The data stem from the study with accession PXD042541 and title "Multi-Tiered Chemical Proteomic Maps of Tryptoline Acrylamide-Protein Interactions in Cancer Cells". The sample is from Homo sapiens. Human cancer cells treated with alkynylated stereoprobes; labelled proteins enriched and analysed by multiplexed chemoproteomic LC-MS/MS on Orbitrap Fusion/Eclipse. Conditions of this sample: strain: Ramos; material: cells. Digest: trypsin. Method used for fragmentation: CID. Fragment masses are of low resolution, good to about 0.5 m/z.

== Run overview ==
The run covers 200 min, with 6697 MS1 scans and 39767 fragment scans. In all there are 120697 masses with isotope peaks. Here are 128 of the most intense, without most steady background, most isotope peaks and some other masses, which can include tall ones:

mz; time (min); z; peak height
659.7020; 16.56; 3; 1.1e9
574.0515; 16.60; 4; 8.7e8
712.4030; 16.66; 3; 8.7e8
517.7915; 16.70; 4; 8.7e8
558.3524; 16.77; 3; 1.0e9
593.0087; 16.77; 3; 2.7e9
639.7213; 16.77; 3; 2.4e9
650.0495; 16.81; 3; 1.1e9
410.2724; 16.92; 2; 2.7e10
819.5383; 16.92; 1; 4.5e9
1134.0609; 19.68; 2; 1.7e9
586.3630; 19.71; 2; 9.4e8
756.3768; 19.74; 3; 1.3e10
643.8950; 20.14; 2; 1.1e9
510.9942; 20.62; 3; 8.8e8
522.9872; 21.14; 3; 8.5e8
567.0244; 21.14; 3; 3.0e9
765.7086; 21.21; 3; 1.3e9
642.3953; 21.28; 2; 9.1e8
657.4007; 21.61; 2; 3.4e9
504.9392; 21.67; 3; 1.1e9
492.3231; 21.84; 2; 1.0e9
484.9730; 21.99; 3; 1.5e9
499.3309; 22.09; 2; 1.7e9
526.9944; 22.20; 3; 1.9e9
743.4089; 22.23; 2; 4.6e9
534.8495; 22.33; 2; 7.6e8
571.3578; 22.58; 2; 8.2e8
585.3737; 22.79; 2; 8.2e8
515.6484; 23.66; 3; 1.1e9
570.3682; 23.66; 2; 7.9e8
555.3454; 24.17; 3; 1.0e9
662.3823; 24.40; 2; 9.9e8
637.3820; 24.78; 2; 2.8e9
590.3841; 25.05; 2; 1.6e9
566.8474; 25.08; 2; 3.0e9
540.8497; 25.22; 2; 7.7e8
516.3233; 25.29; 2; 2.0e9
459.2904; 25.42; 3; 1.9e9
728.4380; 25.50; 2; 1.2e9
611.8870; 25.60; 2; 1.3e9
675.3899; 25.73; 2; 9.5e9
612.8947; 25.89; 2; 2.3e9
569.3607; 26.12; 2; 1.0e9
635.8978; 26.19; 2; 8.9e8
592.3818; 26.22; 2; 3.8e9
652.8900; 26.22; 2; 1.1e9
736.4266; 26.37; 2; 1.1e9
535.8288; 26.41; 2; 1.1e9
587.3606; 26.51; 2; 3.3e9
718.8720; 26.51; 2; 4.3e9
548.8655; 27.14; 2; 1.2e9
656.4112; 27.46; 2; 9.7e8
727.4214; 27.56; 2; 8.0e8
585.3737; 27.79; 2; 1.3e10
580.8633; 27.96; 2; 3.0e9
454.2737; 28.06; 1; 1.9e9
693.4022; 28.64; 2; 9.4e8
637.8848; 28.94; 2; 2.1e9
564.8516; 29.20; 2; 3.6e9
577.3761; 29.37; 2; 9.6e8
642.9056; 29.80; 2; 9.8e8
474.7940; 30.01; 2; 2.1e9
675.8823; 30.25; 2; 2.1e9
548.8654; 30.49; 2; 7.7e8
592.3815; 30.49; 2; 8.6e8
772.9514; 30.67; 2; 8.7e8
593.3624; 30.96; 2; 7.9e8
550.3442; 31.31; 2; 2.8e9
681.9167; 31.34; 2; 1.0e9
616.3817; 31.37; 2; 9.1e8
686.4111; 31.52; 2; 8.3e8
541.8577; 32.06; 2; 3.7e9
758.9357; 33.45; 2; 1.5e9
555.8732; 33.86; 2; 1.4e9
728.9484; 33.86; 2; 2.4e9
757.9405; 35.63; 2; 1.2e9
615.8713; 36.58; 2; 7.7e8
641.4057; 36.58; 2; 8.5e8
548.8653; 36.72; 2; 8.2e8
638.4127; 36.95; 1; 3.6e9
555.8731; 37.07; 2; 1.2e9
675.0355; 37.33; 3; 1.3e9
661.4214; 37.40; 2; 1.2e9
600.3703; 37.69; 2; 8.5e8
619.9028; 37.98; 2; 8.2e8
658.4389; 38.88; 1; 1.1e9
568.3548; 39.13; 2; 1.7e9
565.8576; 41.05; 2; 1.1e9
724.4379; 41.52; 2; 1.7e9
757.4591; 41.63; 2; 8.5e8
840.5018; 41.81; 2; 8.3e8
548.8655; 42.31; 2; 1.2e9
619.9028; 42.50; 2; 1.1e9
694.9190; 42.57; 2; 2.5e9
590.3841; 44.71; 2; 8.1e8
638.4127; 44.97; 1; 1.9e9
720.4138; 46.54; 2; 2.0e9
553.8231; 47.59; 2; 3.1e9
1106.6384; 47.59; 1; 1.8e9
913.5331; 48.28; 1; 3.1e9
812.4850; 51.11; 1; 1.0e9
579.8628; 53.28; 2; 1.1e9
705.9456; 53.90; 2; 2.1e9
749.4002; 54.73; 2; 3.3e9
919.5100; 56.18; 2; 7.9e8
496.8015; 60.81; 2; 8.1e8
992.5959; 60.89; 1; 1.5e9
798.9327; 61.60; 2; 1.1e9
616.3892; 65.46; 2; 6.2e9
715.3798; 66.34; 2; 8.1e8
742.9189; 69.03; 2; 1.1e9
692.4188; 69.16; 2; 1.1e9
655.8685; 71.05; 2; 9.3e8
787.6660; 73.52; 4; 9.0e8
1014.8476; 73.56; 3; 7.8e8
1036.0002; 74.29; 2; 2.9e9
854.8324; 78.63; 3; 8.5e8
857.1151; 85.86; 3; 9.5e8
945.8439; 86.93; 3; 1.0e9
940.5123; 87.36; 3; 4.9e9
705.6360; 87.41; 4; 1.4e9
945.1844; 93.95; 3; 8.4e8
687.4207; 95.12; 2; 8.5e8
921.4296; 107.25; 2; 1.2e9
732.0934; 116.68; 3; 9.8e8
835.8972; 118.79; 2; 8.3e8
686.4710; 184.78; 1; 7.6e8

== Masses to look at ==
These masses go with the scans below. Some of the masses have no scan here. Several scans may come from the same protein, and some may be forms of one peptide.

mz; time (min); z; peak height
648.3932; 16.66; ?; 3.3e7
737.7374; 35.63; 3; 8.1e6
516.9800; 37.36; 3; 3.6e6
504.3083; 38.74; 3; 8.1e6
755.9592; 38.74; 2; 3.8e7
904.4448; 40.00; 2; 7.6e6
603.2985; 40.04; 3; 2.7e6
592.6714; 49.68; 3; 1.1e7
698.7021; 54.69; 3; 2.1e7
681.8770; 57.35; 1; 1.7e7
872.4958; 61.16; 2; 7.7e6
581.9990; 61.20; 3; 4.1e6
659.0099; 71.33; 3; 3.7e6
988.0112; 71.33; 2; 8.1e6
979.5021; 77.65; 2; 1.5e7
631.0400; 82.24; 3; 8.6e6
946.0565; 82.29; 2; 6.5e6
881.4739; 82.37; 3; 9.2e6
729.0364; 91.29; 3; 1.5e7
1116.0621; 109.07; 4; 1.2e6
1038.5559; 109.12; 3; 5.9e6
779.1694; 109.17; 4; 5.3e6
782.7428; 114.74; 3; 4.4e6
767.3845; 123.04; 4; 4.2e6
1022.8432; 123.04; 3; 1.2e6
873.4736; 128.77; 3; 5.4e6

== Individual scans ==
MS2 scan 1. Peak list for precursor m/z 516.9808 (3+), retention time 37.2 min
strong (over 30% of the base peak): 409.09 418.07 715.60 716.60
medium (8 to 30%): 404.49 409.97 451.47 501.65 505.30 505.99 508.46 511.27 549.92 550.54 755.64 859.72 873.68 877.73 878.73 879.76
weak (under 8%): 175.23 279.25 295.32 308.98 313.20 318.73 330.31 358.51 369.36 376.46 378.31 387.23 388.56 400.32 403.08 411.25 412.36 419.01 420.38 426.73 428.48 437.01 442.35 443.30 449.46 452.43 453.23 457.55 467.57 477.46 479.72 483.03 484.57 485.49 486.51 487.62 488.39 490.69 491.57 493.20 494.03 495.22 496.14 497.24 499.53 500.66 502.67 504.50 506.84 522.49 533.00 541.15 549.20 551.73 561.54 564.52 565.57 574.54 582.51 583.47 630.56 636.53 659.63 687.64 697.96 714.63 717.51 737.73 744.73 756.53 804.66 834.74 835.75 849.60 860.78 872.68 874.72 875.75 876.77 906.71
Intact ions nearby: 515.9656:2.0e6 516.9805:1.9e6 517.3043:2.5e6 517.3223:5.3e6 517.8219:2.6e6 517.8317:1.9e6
Likeliest peptide: [TMTpro]-DVPVPTNAK[TMTpro] (confident, 98%)
Fragment assignments: y5++ 418.07, b1 420.38, y1 451.47, y1 M+1 452.43, y2-NH3 or b7-H2O++ 505.30, parent-H2O+++ 511.27, y2 522.49, b8++ 549.92, y3 636.53, b4 715.60, b4 M+1 716.60

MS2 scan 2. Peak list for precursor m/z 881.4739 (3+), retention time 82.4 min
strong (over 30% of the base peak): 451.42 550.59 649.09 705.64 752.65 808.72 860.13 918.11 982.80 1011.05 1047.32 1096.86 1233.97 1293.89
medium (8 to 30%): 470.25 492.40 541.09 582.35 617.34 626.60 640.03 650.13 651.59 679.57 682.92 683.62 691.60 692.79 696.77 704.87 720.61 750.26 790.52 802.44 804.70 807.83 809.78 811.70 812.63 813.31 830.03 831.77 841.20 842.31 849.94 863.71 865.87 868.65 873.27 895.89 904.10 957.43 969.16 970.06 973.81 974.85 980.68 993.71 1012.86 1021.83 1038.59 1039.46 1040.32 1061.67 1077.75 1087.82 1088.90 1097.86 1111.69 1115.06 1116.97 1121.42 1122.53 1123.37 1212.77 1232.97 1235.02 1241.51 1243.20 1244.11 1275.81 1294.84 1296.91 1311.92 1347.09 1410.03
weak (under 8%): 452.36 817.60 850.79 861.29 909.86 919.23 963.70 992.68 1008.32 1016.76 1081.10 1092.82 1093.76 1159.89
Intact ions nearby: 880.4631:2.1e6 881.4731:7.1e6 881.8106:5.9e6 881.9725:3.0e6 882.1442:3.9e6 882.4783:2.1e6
Likeliest peptide: [TMTpro]-ALHGPWNTDLPDNVEEVK[TMTpro] (confident, 99%)
Fragment assignments: y1 451.42, y1 M+1 452.36, b7++ 541.09, y2 550.59, b3 626.60, b9++ 649.09, y3 679.57, b4 683.62, b10++ 705.64, y4 808.72, y4 M+1 809.78, b12++ 811.70, b13++ 868.65, b14++ 918.11, y14++ 980.68, b15++ 982.80, y6 1021.83, b16++ 1047.32, y16++ 1077.75, b17++ 1096.86, y8 1233.97, y8 M+1 1235.02, b9 1296.91, y9 1347.09, b10 1410.03

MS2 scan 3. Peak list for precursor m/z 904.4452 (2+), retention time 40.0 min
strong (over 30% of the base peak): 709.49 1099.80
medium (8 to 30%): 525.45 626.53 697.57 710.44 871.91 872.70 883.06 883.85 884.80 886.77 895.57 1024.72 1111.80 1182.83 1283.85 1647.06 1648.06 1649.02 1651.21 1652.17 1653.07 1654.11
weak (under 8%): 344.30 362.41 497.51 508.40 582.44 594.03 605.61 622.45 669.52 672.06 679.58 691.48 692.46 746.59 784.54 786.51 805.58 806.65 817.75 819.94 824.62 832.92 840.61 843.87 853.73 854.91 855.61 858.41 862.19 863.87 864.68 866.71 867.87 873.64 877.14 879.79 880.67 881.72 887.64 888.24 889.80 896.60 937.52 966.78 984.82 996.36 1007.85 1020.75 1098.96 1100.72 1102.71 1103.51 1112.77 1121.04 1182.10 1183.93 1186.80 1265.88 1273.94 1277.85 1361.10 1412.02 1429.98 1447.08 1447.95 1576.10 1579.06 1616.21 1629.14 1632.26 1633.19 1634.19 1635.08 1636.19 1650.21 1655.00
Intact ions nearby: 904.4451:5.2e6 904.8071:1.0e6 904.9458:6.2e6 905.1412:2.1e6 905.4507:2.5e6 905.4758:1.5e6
Likeliest peptide: [TMTpro]-GYTASSLDSSSSWR (confident, 99%)
Fragment assignments: y2-NH3 344.30, b1 362.41, a2 497.51, b2 525.45, y5 622.45, b3 626.53, a4 669.52, b4-H2O 679.58, y6-H2O 691.48, y6-NH3 692.46, b4 697.57, y6 709.49, y6 M+1 710.44, b5 784.54, y7 824.62, b6-H2O 853.73, b6-H2O M+1 854.91, b6 871.91, parent-H2O++ 895.57, y8 937.52, b7-H2O 966.78, b7 984.82, y9 1024.72, b8 1099.80, b8 M+1 1100.72, y10 1111.80, y10 M+1 1112.77, y11 1182.83, y11 M+1 1183.93, b9 1186.80, y12-H2O 1265.88, b10 1273.94, y12 1283.85

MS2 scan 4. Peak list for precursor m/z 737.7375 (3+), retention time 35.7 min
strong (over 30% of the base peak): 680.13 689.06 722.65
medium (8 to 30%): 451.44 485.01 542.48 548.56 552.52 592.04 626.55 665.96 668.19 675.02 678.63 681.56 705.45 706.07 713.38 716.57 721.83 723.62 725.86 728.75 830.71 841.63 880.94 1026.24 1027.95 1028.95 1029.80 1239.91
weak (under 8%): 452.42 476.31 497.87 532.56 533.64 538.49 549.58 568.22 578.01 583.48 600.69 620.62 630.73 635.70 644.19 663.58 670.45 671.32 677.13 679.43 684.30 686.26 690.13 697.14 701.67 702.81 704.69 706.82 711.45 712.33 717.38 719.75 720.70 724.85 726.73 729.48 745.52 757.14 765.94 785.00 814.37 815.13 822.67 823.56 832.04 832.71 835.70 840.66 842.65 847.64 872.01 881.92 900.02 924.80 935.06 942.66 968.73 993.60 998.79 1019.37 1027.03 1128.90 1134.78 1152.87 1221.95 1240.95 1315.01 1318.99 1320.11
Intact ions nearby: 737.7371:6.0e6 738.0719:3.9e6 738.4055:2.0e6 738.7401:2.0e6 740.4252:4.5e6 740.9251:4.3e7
Likeliest peptide: [TMTpro]-AIHTLQDVSTC[Carbamidomethyl]ETK[TMTpro] (confident, 99%)
Fragment assignments: y1 451.44, y1 M+1 452.42, b6++ 485.01, b7++ 542.48, y2 552.52, b8++ 592.04, b3 626.55, y3-H2O 663.58, y3 681.56, b5-H2O 822.67, b12++ 830.71, b5 840.66, y4 841.63, y4 M+1 842.65, b13++ 880.94, y5 942.66, b6 968.73

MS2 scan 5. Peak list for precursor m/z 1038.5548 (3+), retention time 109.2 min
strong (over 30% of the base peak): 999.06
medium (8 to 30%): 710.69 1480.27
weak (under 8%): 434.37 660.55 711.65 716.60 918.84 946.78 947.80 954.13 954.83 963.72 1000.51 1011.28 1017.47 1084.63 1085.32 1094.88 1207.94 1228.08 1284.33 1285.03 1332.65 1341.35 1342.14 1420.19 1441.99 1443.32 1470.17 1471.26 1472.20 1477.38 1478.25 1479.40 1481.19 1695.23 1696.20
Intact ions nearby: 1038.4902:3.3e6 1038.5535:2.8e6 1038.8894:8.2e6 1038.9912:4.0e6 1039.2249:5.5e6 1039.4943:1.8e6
Likeliest peptide: [TMTpro]-EIISSEMLATSIDGMERPGNLNK[TMTpro] (fairly confident, 90%)
Fragment assignments: y10++ 710.69, y6 946.78, y6 M+1 947.80, y20++ 1228.08, b13 1695.23, b13 M+1 1696.20

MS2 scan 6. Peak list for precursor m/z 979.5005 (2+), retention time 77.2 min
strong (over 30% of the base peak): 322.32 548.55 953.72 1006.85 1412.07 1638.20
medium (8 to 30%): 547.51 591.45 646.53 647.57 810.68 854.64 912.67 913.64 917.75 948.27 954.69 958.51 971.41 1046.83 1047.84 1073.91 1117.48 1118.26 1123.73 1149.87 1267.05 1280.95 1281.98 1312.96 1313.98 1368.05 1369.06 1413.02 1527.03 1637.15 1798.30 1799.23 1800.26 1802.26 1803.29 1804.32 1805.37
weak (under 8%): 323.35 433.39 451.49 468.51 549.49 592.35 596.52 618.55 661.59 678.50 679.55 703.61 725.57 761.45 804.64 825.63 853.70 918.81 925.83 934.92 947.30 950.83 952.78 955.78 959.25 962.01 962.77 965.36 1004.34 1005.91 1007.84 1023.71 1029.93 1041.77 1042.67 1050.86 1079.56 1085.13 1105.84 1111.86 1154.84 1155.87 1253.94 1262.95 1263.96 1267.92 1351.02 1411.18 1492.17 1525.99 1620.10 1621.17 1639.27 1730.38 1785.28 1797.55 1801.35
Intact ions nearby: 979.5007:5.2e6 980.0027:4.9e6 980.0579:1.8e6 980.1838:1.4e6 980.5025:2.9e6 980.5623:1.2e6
Likeliest peptide: [TMTpro]-QNVGTLESFSPGDFR (confident, 99%)
Fragment assignments: y2 322.32, b1 433.39, b2 547.51, y5 591.45, y5 M+1 592.35, a3 618.55, b3 646.53, y6-NH3 661.59, y6 678.50, b4 703.61, b5 804.64, y7 825.63, y8 912.67, y8 M+1 913.64, b6 917.75, b6 M+1 918.81, y9-H2O 1023.71, y9 1041.77, b7 1046.83, a8 1105.84, y10 1154.84, b9-H2O 1262.95, b9-NH3 1263.96, b9 1280.95, y12 1312.96, y12 M+1 1313.98, b10-NH3 1351.02, b10 1368.05, y13 1412.07, y13 M+1 1413.02, y14 1525.99, b13-NH3 1620.10, b13 1637.15

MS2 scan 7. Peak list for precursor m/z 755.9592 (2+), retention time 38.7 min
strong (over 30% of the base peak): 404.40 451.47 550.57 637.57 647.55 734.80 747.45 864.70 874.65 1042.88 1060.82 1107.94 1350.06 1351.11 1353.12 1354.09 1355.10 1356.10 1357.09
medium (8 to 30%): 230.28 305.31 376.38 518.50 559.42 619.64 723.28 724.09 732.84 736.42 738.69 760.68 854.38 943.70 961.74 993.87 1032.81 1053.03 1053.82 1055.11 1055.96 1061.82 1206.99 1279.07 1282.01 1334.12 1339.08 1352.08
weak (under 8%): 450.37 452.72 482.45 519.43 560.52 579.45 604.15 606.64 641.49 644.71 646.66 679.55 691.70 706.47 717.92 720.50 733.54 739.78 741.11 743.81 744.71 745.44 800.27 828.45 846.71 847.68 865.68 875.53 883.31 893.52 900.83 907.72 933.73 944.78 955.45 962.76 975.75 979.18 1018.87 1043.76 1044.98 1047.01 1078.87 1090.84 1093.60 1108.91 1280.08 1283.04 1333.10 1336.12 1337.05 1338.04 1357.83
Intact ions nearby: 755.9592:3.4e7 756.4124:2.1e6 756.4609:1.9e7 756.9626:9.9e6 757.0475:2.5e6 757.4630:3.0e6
Likeliest peptide: [TMTpro]-VNELNSVK[TMTpro] (confident, 99%)
Fragment assignments: a1 or y4++ 376.38, b1 404.40, y1 451.47, b2 518.50, b2 M+1 519.43, y2 550.57, a3 or y3-H2O 619.64, y3 637.57, b3 647.55, y4-H2O 733.54, parent-H2O++ 747.45, b4 760.68, y5 864.70, y5 M+1 865.68, b5 874.65, b5 M+1 875.53, a6 933.73, b6-H2O 943.70, b6 961.74, b6 M+1 962.76, y6-H2O 975.75, y6 993.87, b7 1060.82, b7 M+1 1061.82, y7-NH3 1090.84, y7 1107.94, y7 M+1 1108.91

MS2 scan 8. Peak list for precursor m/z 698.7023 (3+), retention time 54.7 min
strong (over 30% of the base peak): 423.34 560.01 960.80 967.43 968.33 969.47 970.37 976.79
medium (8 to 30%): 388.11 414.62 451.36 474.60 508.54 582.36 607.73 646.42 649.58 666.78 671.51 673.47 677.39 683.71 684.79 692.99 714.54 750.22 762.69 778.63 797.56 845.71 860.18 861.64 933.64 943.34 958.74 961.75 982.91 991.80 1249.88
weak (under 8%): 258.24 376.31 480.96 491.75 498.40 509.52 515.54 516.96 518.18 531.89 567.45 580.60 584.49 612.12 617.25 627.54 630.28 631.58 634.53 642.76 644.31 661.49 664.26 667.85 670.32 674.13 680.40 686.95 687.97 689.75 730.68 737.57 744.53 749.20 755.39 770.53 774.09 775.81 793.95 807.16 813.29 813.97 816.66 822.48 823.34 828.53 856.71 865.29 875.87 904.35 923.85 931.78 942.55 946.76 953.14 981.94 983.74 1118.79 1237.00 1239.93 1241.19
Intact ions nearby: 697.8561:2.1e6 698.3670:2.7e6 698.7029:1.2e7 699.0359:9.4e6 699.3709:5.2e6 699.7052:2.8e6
Likeliest peptide: [TMTpro]-AWSLVDSADNSEAIRR (confident, 99%)
Fragment assignments: y7++ 423.34, y8++ 480.96, y4 515.54, y10++ 560.01, y5-NH3 627.54, b3-H2O 631.58, b3 649.58, b10-H2O++ 673.47, parent-H2O+++ 692.99, y13-H2O++ or y6-NH3 714.54, b4 762.69, y7 845.71, y15++ 860.18, b5 861.64, b6-H2O 958.74, b15++ or y8 960.80, b6 976.79, y10 1118.79, b9 1249.88

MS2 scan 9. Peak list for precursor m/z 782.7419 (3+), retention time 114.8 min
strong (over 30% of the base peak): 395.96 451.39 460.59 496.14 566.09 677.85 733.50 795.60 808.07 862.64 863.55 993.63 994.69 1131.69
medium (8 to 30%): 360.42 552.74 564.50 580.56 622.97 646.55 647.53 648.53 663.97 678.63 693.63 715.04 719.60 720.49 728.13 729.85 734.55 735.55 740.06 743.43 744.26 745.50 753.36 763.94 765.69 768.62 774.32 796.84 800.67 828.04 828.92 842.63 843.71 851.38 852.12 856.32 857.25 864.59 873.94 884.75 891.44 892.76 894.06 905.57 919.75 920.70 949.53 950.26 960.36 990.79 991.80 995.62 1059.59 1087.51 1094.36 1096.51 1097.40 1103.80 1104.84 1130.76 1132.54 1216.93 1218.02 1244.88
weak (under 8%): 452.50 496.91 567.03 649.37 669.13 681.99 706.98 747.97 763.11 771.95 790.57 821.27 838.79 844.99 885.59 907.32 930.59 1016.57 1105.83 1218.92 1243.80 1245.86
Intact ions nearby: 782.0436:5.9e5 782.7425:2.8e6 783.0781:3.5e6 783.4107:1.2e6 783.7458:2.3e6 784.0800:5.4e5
Likeliest peptide: [TMTpro]-TIEAAEALLHMESPTC[Carbamidomethyl]LR (confident, 99%)
Fragment assignments: b5++ 395.96, b6++ 460.59, y9++ 566.09, y5 646.55, b3 648.53, b3 M+1 649.37, b10++ 677.85, b4 719.60, y6 733.50, y6 M+1 734.55, b5 790.57, b13++ 851.38, y7 862.64, b6 919.75, b6 M+1 920.70, b15++ 950.26, b7 990.79, b7 M+1 991.80, y8 993.63, b8 1103.80, y9 1130.76, b9 1216.93, b9 M+1 1218.02, y10 1243.80

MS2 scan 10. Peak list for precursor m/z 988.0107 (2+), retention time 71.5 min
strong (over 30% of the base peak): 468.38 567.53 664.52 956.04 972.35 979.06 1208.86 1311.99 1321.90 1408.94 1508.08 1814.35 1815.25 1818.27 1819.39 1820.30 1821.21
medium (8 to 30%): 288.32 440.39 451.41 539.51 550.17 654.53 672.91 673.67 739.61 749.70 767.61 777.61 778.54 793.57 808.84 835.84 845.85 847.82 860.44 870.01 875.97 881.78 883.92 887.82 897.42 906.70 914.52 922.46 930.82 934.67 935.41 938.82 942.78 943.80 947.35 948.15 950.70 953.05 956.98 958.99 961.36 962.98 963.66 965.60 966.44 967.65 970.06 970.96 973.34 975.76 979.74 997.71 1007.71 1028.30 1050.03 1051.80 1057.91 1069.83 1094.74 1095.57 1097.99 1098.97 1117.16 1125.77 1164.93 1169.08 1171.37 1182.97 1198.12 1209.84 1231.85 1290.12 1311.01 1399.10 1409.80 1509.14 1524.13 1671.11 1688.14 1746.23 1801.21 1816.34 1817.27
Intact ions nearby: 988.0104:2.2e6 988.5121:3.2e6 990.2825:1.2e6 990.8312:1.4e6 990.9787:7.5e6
Likeliest peptide: [TMTpro]-YVSINSTLESC[Carbamidomethyl]ELR (confident, 99%)
Fragment assignments: y2 288.32, b1 468.38, a2 539.51, b2 567.53, b3 654.53, y5 664.52, a4 739.61, b4-H2O 749.70, b4 767.61, y6 793.57, b5 881.78, y7 906.70, b6-H2O 950.70, parent-H2O++ 979.06, y8 1007.71, b7-H2O 1051.80, b7 1069.83, y9 1094.74, y9 M+1 1095.57, b8-H2O 1164.93, b8 1182.97, y10 1208.86, y10 M+1 1209.84, b9 1311.99, y11 1321.90, b10 1399.10, y12 1408.94, y12 M+1 1409.80, y13 1508.08, y13 M+1 1509.14, b12-NH3 1671.11, b12 1688.14, b13 1801.21

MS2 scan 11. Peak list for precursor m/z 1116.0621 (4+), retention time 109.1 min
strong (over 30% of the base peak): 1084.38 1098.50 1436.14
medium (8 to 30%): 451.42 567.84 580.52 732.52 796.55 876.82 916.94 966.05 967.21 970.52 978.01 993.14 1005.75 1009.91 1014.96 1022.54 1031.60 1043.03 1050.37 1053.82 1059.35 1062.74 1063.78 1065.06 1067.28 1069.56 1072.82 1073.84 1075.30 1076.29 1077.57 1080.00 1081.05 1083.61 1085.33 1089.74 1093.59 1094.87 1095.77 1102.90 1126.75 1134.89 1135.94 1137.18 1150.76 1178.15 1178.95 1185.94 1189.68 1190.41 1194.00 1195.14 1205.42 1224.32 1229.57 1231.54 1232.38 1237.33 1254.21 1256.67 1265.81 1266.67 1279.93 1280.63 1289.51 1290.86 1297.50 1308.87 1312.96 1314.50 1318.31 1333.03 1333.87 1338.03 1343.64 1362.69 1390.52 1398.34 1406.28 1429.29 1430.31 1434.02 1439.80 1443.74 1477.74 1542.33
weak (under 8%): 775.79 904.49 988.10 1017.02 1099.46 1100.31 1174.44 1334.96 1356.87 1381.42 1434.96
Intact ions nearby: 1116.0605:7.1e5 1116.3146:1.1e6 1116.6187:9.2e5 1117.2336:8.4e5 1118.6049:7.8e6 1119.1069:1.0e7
Likeliest peptide: [TMTpro]-AQSALTEEMLESSDASQ[Deamidated]SSSVSVEHSYALLLTEHSK[TMTpro] (tentative, 45%); alternatively [TMTpro]-AQSALTEEMLESSDASQSSSVSVEHSYALLLTEHSK[TMTpro] picked at isotope +1 (doubtful, 20%)
Either deamidation, or the instrument picked a heavier isotope.
Fragment assignments for the first candidate: y1 451.42, y19++ 1189.68, y20++ 1254.21, y25++ 1477.74, y26++ 1542.33

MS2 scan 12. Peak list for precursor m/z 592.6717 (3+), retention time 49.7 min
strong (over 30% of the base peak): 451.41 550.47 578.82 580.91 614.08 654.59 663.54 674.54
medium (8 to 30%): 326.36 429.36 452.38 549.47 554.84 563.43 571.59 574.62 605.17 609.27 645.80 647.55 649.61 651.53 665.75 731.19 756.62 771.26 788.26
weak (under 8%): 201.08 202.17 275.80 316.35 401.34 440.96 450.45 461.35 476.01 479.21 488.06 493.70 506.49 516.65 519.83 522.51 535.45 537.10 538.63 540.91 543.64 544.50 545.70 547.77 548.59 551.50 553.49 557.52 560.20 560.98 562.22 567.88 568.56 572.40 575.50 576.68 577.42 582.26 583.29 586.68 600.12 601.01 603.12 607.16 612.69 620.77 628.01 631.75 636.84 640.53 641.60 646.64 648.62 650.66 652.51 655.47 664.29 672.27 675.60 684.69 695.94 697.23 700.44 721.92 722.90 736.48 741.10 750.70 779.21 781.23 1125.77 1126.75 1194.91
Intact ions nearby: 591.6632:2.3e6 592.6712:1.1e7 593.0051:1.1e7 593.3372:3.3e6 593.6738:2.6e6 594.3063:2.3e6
Likeliest peptide: SNNIFLHEGLTVK[TMTpro] (confident, 99%)
Fragment assignments: y3++ 326.36, b4 429.36, y1 451.41, y1 M+1 452.38, y2 550.47, y2 M+1 551.50, b10++ 563.43, b11-H2O++ 605.17, b11++ 614.08, y3 651.53, y3 M+1 652.51, b12-H2O++ 654.59, b12++ 663.54, y9-H2O++ 665.75, y9++ 674.54, y10++ 731.19, y11++ 788.26, b10 1125.77, b10 M+1 1126.75

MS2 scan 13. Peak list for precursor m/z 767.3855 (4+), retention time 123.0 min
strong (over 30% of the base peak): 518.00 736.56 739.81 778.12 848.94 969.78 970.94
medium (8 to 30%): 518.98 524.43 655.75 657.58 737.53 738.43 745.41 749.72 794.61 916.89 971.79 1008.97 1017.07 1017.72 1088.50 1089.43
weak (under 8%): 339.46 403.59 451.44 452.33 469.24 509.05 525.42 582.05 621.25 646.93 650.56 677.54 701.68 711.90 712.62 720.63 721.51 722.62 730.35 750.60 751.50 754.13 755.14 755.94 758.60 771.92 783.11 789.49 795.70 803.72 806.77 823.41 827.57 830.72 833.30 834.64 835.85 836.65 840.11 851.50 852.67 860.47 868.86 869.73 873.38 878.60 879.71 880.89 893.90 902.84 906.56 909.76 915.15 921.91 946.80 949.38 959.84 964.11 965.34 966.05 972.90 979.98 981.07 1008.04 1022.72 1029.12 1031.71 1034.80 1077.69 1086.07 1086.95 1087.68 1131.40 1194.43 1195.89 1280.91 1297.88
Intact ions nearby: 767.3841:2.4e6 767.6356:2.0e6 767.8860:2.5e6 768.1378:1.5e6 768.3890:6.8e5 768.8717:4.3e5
Likeliest peptide: [TMTpro]-TRDELDQFLDK[TMTpro]MDDPDYWR (confident, 99%)
Fragment assignments: b6++ 518.00, y3 524.43, y3 M+1 525.42, b8++ 655.75, b11+++ 657.58, b3 677.54, y5 736.56, y5 M+1 737.53, b13+++ 739.81, b14+++ 778.12, y6 851.50, y13++ 1017.07

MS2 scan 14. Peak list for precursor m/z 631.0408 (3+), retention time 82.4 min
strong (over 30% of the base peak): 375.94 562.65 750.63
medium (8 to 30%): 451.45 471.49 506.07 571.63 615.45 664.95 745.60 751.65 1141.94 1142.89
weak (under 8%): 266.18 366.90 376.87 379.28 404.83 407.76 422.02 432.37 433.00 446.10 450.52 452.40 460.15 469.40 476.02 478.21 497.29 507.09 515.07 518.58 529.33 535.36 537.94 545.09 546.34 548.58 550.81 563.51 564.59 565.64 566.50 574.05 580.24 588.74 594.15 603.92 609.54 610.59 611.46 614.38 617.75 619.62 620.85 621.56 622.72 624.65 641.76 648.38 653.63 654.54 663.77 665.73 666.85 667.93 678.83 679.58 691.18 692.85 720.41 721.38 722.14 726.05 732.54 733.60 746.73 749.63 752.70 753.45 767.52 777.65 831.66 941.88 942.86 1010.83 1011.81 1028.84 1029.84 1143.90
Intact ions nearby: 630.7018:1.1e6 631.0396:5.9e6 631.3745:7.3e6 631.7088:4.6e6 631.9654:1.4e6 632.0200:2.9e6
Likeliest peptide: [TMTpro]-ETPLPVSLPSDK[TMTpro] (confident, 99%)
Fragment assignments: y4++ 375.94, y1 451.45, y1 M+1 452.40, b6++ 471.49, y6++ 476.02, b7-H2O++ 506.07, b7++ 515.07, b8-H2O++ 562.65, y2 566.50, b8++ 571.63, y8++ 574.05, b3-NH3 615.45, y3 653.63, y3 M+1 654.54, b10++ 663.77, y4-H2O 732.54, y4-H2O M+1 733.60, b4 745.60, b4 M+1 746.73, y4 750.63, y4 M+1 751.65, b6 941.88, b6 M+1 942.86, b7-H2O 1010.83, b7-H2O M+1 1011.81, b8 1141.94, b8 M+1 1142.89

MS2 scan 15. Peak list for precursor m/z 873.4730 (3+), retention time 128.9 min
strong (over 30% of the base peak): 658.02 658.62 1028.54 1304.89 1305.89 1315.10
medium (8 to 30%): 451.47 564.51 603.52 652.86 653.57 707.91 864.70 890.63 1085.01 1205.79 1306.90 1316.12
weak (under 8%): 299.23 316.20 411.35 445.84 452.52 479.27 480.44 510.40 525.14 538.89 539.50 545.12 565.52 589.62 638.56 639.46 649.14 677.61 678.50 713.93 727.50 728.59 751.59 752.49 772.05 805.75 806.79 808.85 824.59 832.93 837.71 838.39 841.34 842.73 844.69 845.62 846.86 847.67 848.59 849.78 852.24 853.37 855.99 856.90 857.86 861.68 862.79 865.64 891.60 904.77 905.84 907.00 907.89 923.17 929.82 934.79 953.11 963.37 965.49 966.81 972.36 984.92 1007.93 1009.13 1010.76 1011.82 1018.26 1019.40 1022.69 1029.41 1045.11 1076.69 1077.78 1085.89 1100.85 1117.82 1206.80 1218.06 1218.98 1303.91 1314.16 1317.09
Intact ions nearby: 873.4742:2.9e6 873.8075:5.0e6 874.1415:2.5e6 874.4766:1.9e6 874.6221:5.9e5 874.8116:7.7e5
Likeliest peptide: [TMTpro]-DSGYYWEVPPSEVQLLK[TMTpro] (confident, 99%)
Fragment assignments: y1 451.47, y1 M+1 452.52, b3 or y2 564.51, b7++ 603.52, y9-H2O++ 649.14, b8++ 652.86, y9++ 658.02, y3 677.61, y3 M+1 678.50, y10++ 707.91, b4 727.50, b4 M+1 728.59, y4 805.75, y4 M+1 806.79, b5 890.63, b5 M+1 891.60, y5 904.77, y5 M+1 905.84, b6 1076.69, b6 M+1 1077.78, b16++ 1085.01, b7 1205.79, b7 M+1 1206.80, y8 1218.06, y8 M+1 1218.98, b8 1304.89, b8 M+1 1305.89, y9 1315.10, y9 M+1 1316.12

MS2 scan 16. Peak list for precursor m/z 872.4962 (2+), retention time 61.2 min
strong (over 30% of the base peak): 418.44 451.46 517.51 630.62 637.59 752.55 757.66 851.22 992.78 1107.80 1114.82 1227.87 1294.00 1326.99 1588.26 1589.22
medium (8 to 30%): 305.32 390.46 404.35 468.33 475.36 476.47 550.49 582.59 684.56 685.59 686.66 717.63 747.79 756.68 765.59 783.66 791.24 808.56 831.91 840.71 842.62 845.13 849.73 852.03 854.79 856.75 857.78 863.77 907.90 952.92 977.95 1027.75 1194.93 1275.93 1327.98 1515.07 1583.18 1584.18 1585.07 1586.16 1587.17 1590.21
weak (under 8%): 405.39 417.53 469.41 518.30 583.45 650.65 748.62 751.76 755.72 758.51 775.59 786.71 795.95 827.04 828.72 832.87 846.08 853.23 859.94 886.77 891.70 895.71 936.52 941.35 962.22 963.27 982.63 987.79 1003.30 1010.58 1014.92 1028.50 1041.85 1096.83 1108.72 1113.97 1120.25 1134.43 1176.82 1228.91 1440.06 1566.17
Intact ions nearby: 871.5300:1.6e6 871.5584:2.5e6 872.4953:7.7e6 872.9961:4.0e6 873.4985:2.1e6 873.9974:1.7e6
Likeliest peptide: [TMTpro]-IVLSC[Carbamidomethyl]DDSVK[TMTpro] (confident, 99%)
Fragment assignments: a1 390.46, b1 418.44, y1 451.46, b2 517.51, y2 550.49, b3 630.62, y3 637.59, b4 717.63, y4 752.55, y5-H2O or a5 849.73, parent-H2O++ 863.77, b6 992.78, y6-NH3 1010.58, y6 1027.75, y7-H2O 1096.83, b7 1107.80, b7 M+1 1108.72, y7 1114.82, b8-H2O 1176.82, b8 1194.93, y8 1227.87, y8 M+1 1228.91, b9-H2O 1275.93, b9 1294.00, y9 1326.99, y9 M+1 1327.98

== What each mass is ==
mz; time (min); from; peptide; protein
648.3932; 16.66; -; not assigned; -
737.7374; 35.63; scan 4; [TMTpro]-AIHTLQDVSTC[Carbamidomethyl]ETK[TMTpro]; TASOR2
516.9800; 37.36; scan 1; [TMTpro]-DVPVPTNAK[TMTpro]; TASOR2
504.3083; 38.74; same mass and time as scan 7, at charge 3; [TMTpro]-VNELNSVK[TMTpro]; AFTPH
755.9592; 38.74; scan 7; [TMTpro]-VNELNSVK[TMTpro]; AFTPH
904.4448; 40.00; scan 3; [TMTpro]-GYTASSLDSSSSWR; TASOR2
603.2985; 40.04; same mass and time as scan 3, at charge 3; [TMTpro]-GYTASSLDSSSSWR; TASOR2
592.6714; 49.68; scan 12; SNNIFLHEGLTVK[TMTpro]; ARAF (or a close relative)
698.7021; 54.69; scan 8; [TMTpro]-AWSLVDSADNSEAIRR; AFTPH
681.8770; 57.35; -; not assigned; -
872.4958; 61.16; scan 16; [TMTpro]-IVLSC[Carbamidomethyl]DDSVK[TMTpro]; TASOR2
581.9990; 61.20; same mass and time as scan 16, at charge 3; [TMTpro]-IVLSC[Carbamidomethyl]DDSVK[TMTpro]; TASOR2
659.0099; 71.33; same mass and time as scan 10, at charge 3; [TMTpro]-YVSINSTLESC[Carbamidomethyl]ELR; TASOR2
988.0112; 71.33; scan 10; [TMTpro]-YVSINSTLESC[Carbamidomethyl]ELR; TASOR2
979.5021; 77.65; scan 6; [TMTpro]-QNVGTLESFSPGDFR; AFTPH
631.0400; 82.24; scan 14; [TMTpro]-ETPLPVSLPSDK[TMTpro]; TASOR2
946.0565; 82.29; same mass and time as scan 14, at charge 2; [TMTpro]-ETPLPVSLPSDK[TMTpro]; TASOR2
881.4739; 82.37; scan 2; [TMTpro]-ALHGPWNTDLPDNVEEVK[TMTpro]; TASOR2
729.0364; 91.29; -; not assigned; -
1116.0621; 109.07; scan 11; [TMTpro]-AQSALTEEMLESSDASQ[Deamidated]SSSVSVEHSYALLLTEHSK[TMTpro] (only a guess); TASOR2, if the peptide is right
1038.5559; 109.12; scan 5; [TMTpro]-EIISSEMLATSIDGMERPGNLNK[TMTpro]; AFTPH
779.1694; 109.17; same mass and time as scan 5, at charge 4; [TMTpro]-EIISSEMLATSIDGMERPGNLNK[TMTpro]; AFTPH
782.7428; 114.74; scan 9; [TMTpro]-TIEAAEALLHMESPTC[Carbamidomethyl]LR; ELF2
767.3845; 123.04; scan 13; [TMTpro]-TRDELDQFLDK[TMTpro]MDDPDYWR; BOP1
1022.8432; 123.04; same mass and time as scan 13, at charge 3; [TMTpro]-TRDELDQFLDK[TMTpro]MDDPDYWR; BOP1
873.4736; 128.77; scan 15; [TMTpro]-DSGYYWEVPPSEVQLLK[TMTpro]; ARAF

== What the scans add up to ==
- Scans 1, 2, 3, 4, 10, 14 and 16: 7 peptides of Protein TASOR 2 (TASOR2, Q5VWN6). These scans cover residues 428-436, 735-744, 773-790, 823-836, 1144-1155, 1729-1742 and 2057-2070 of its 2430 residues. Scan 11 may belong here too.
- Scans 5, 6, 7 and 8: 4 peptides of Aftiphilin (AFTPH, Q6ULP2). These scans cover residues 114-136, 142-156, 270-277 and 334-349 of its 936 residues.
- Scans 12 and 15: 2 peptides of Serine/threonine-protein kinase A-Raf (ARAF, P10398). These scans cover residues 298-314 and 432-444 of its 606 residues. 1 of the peptides could also come from a close relative.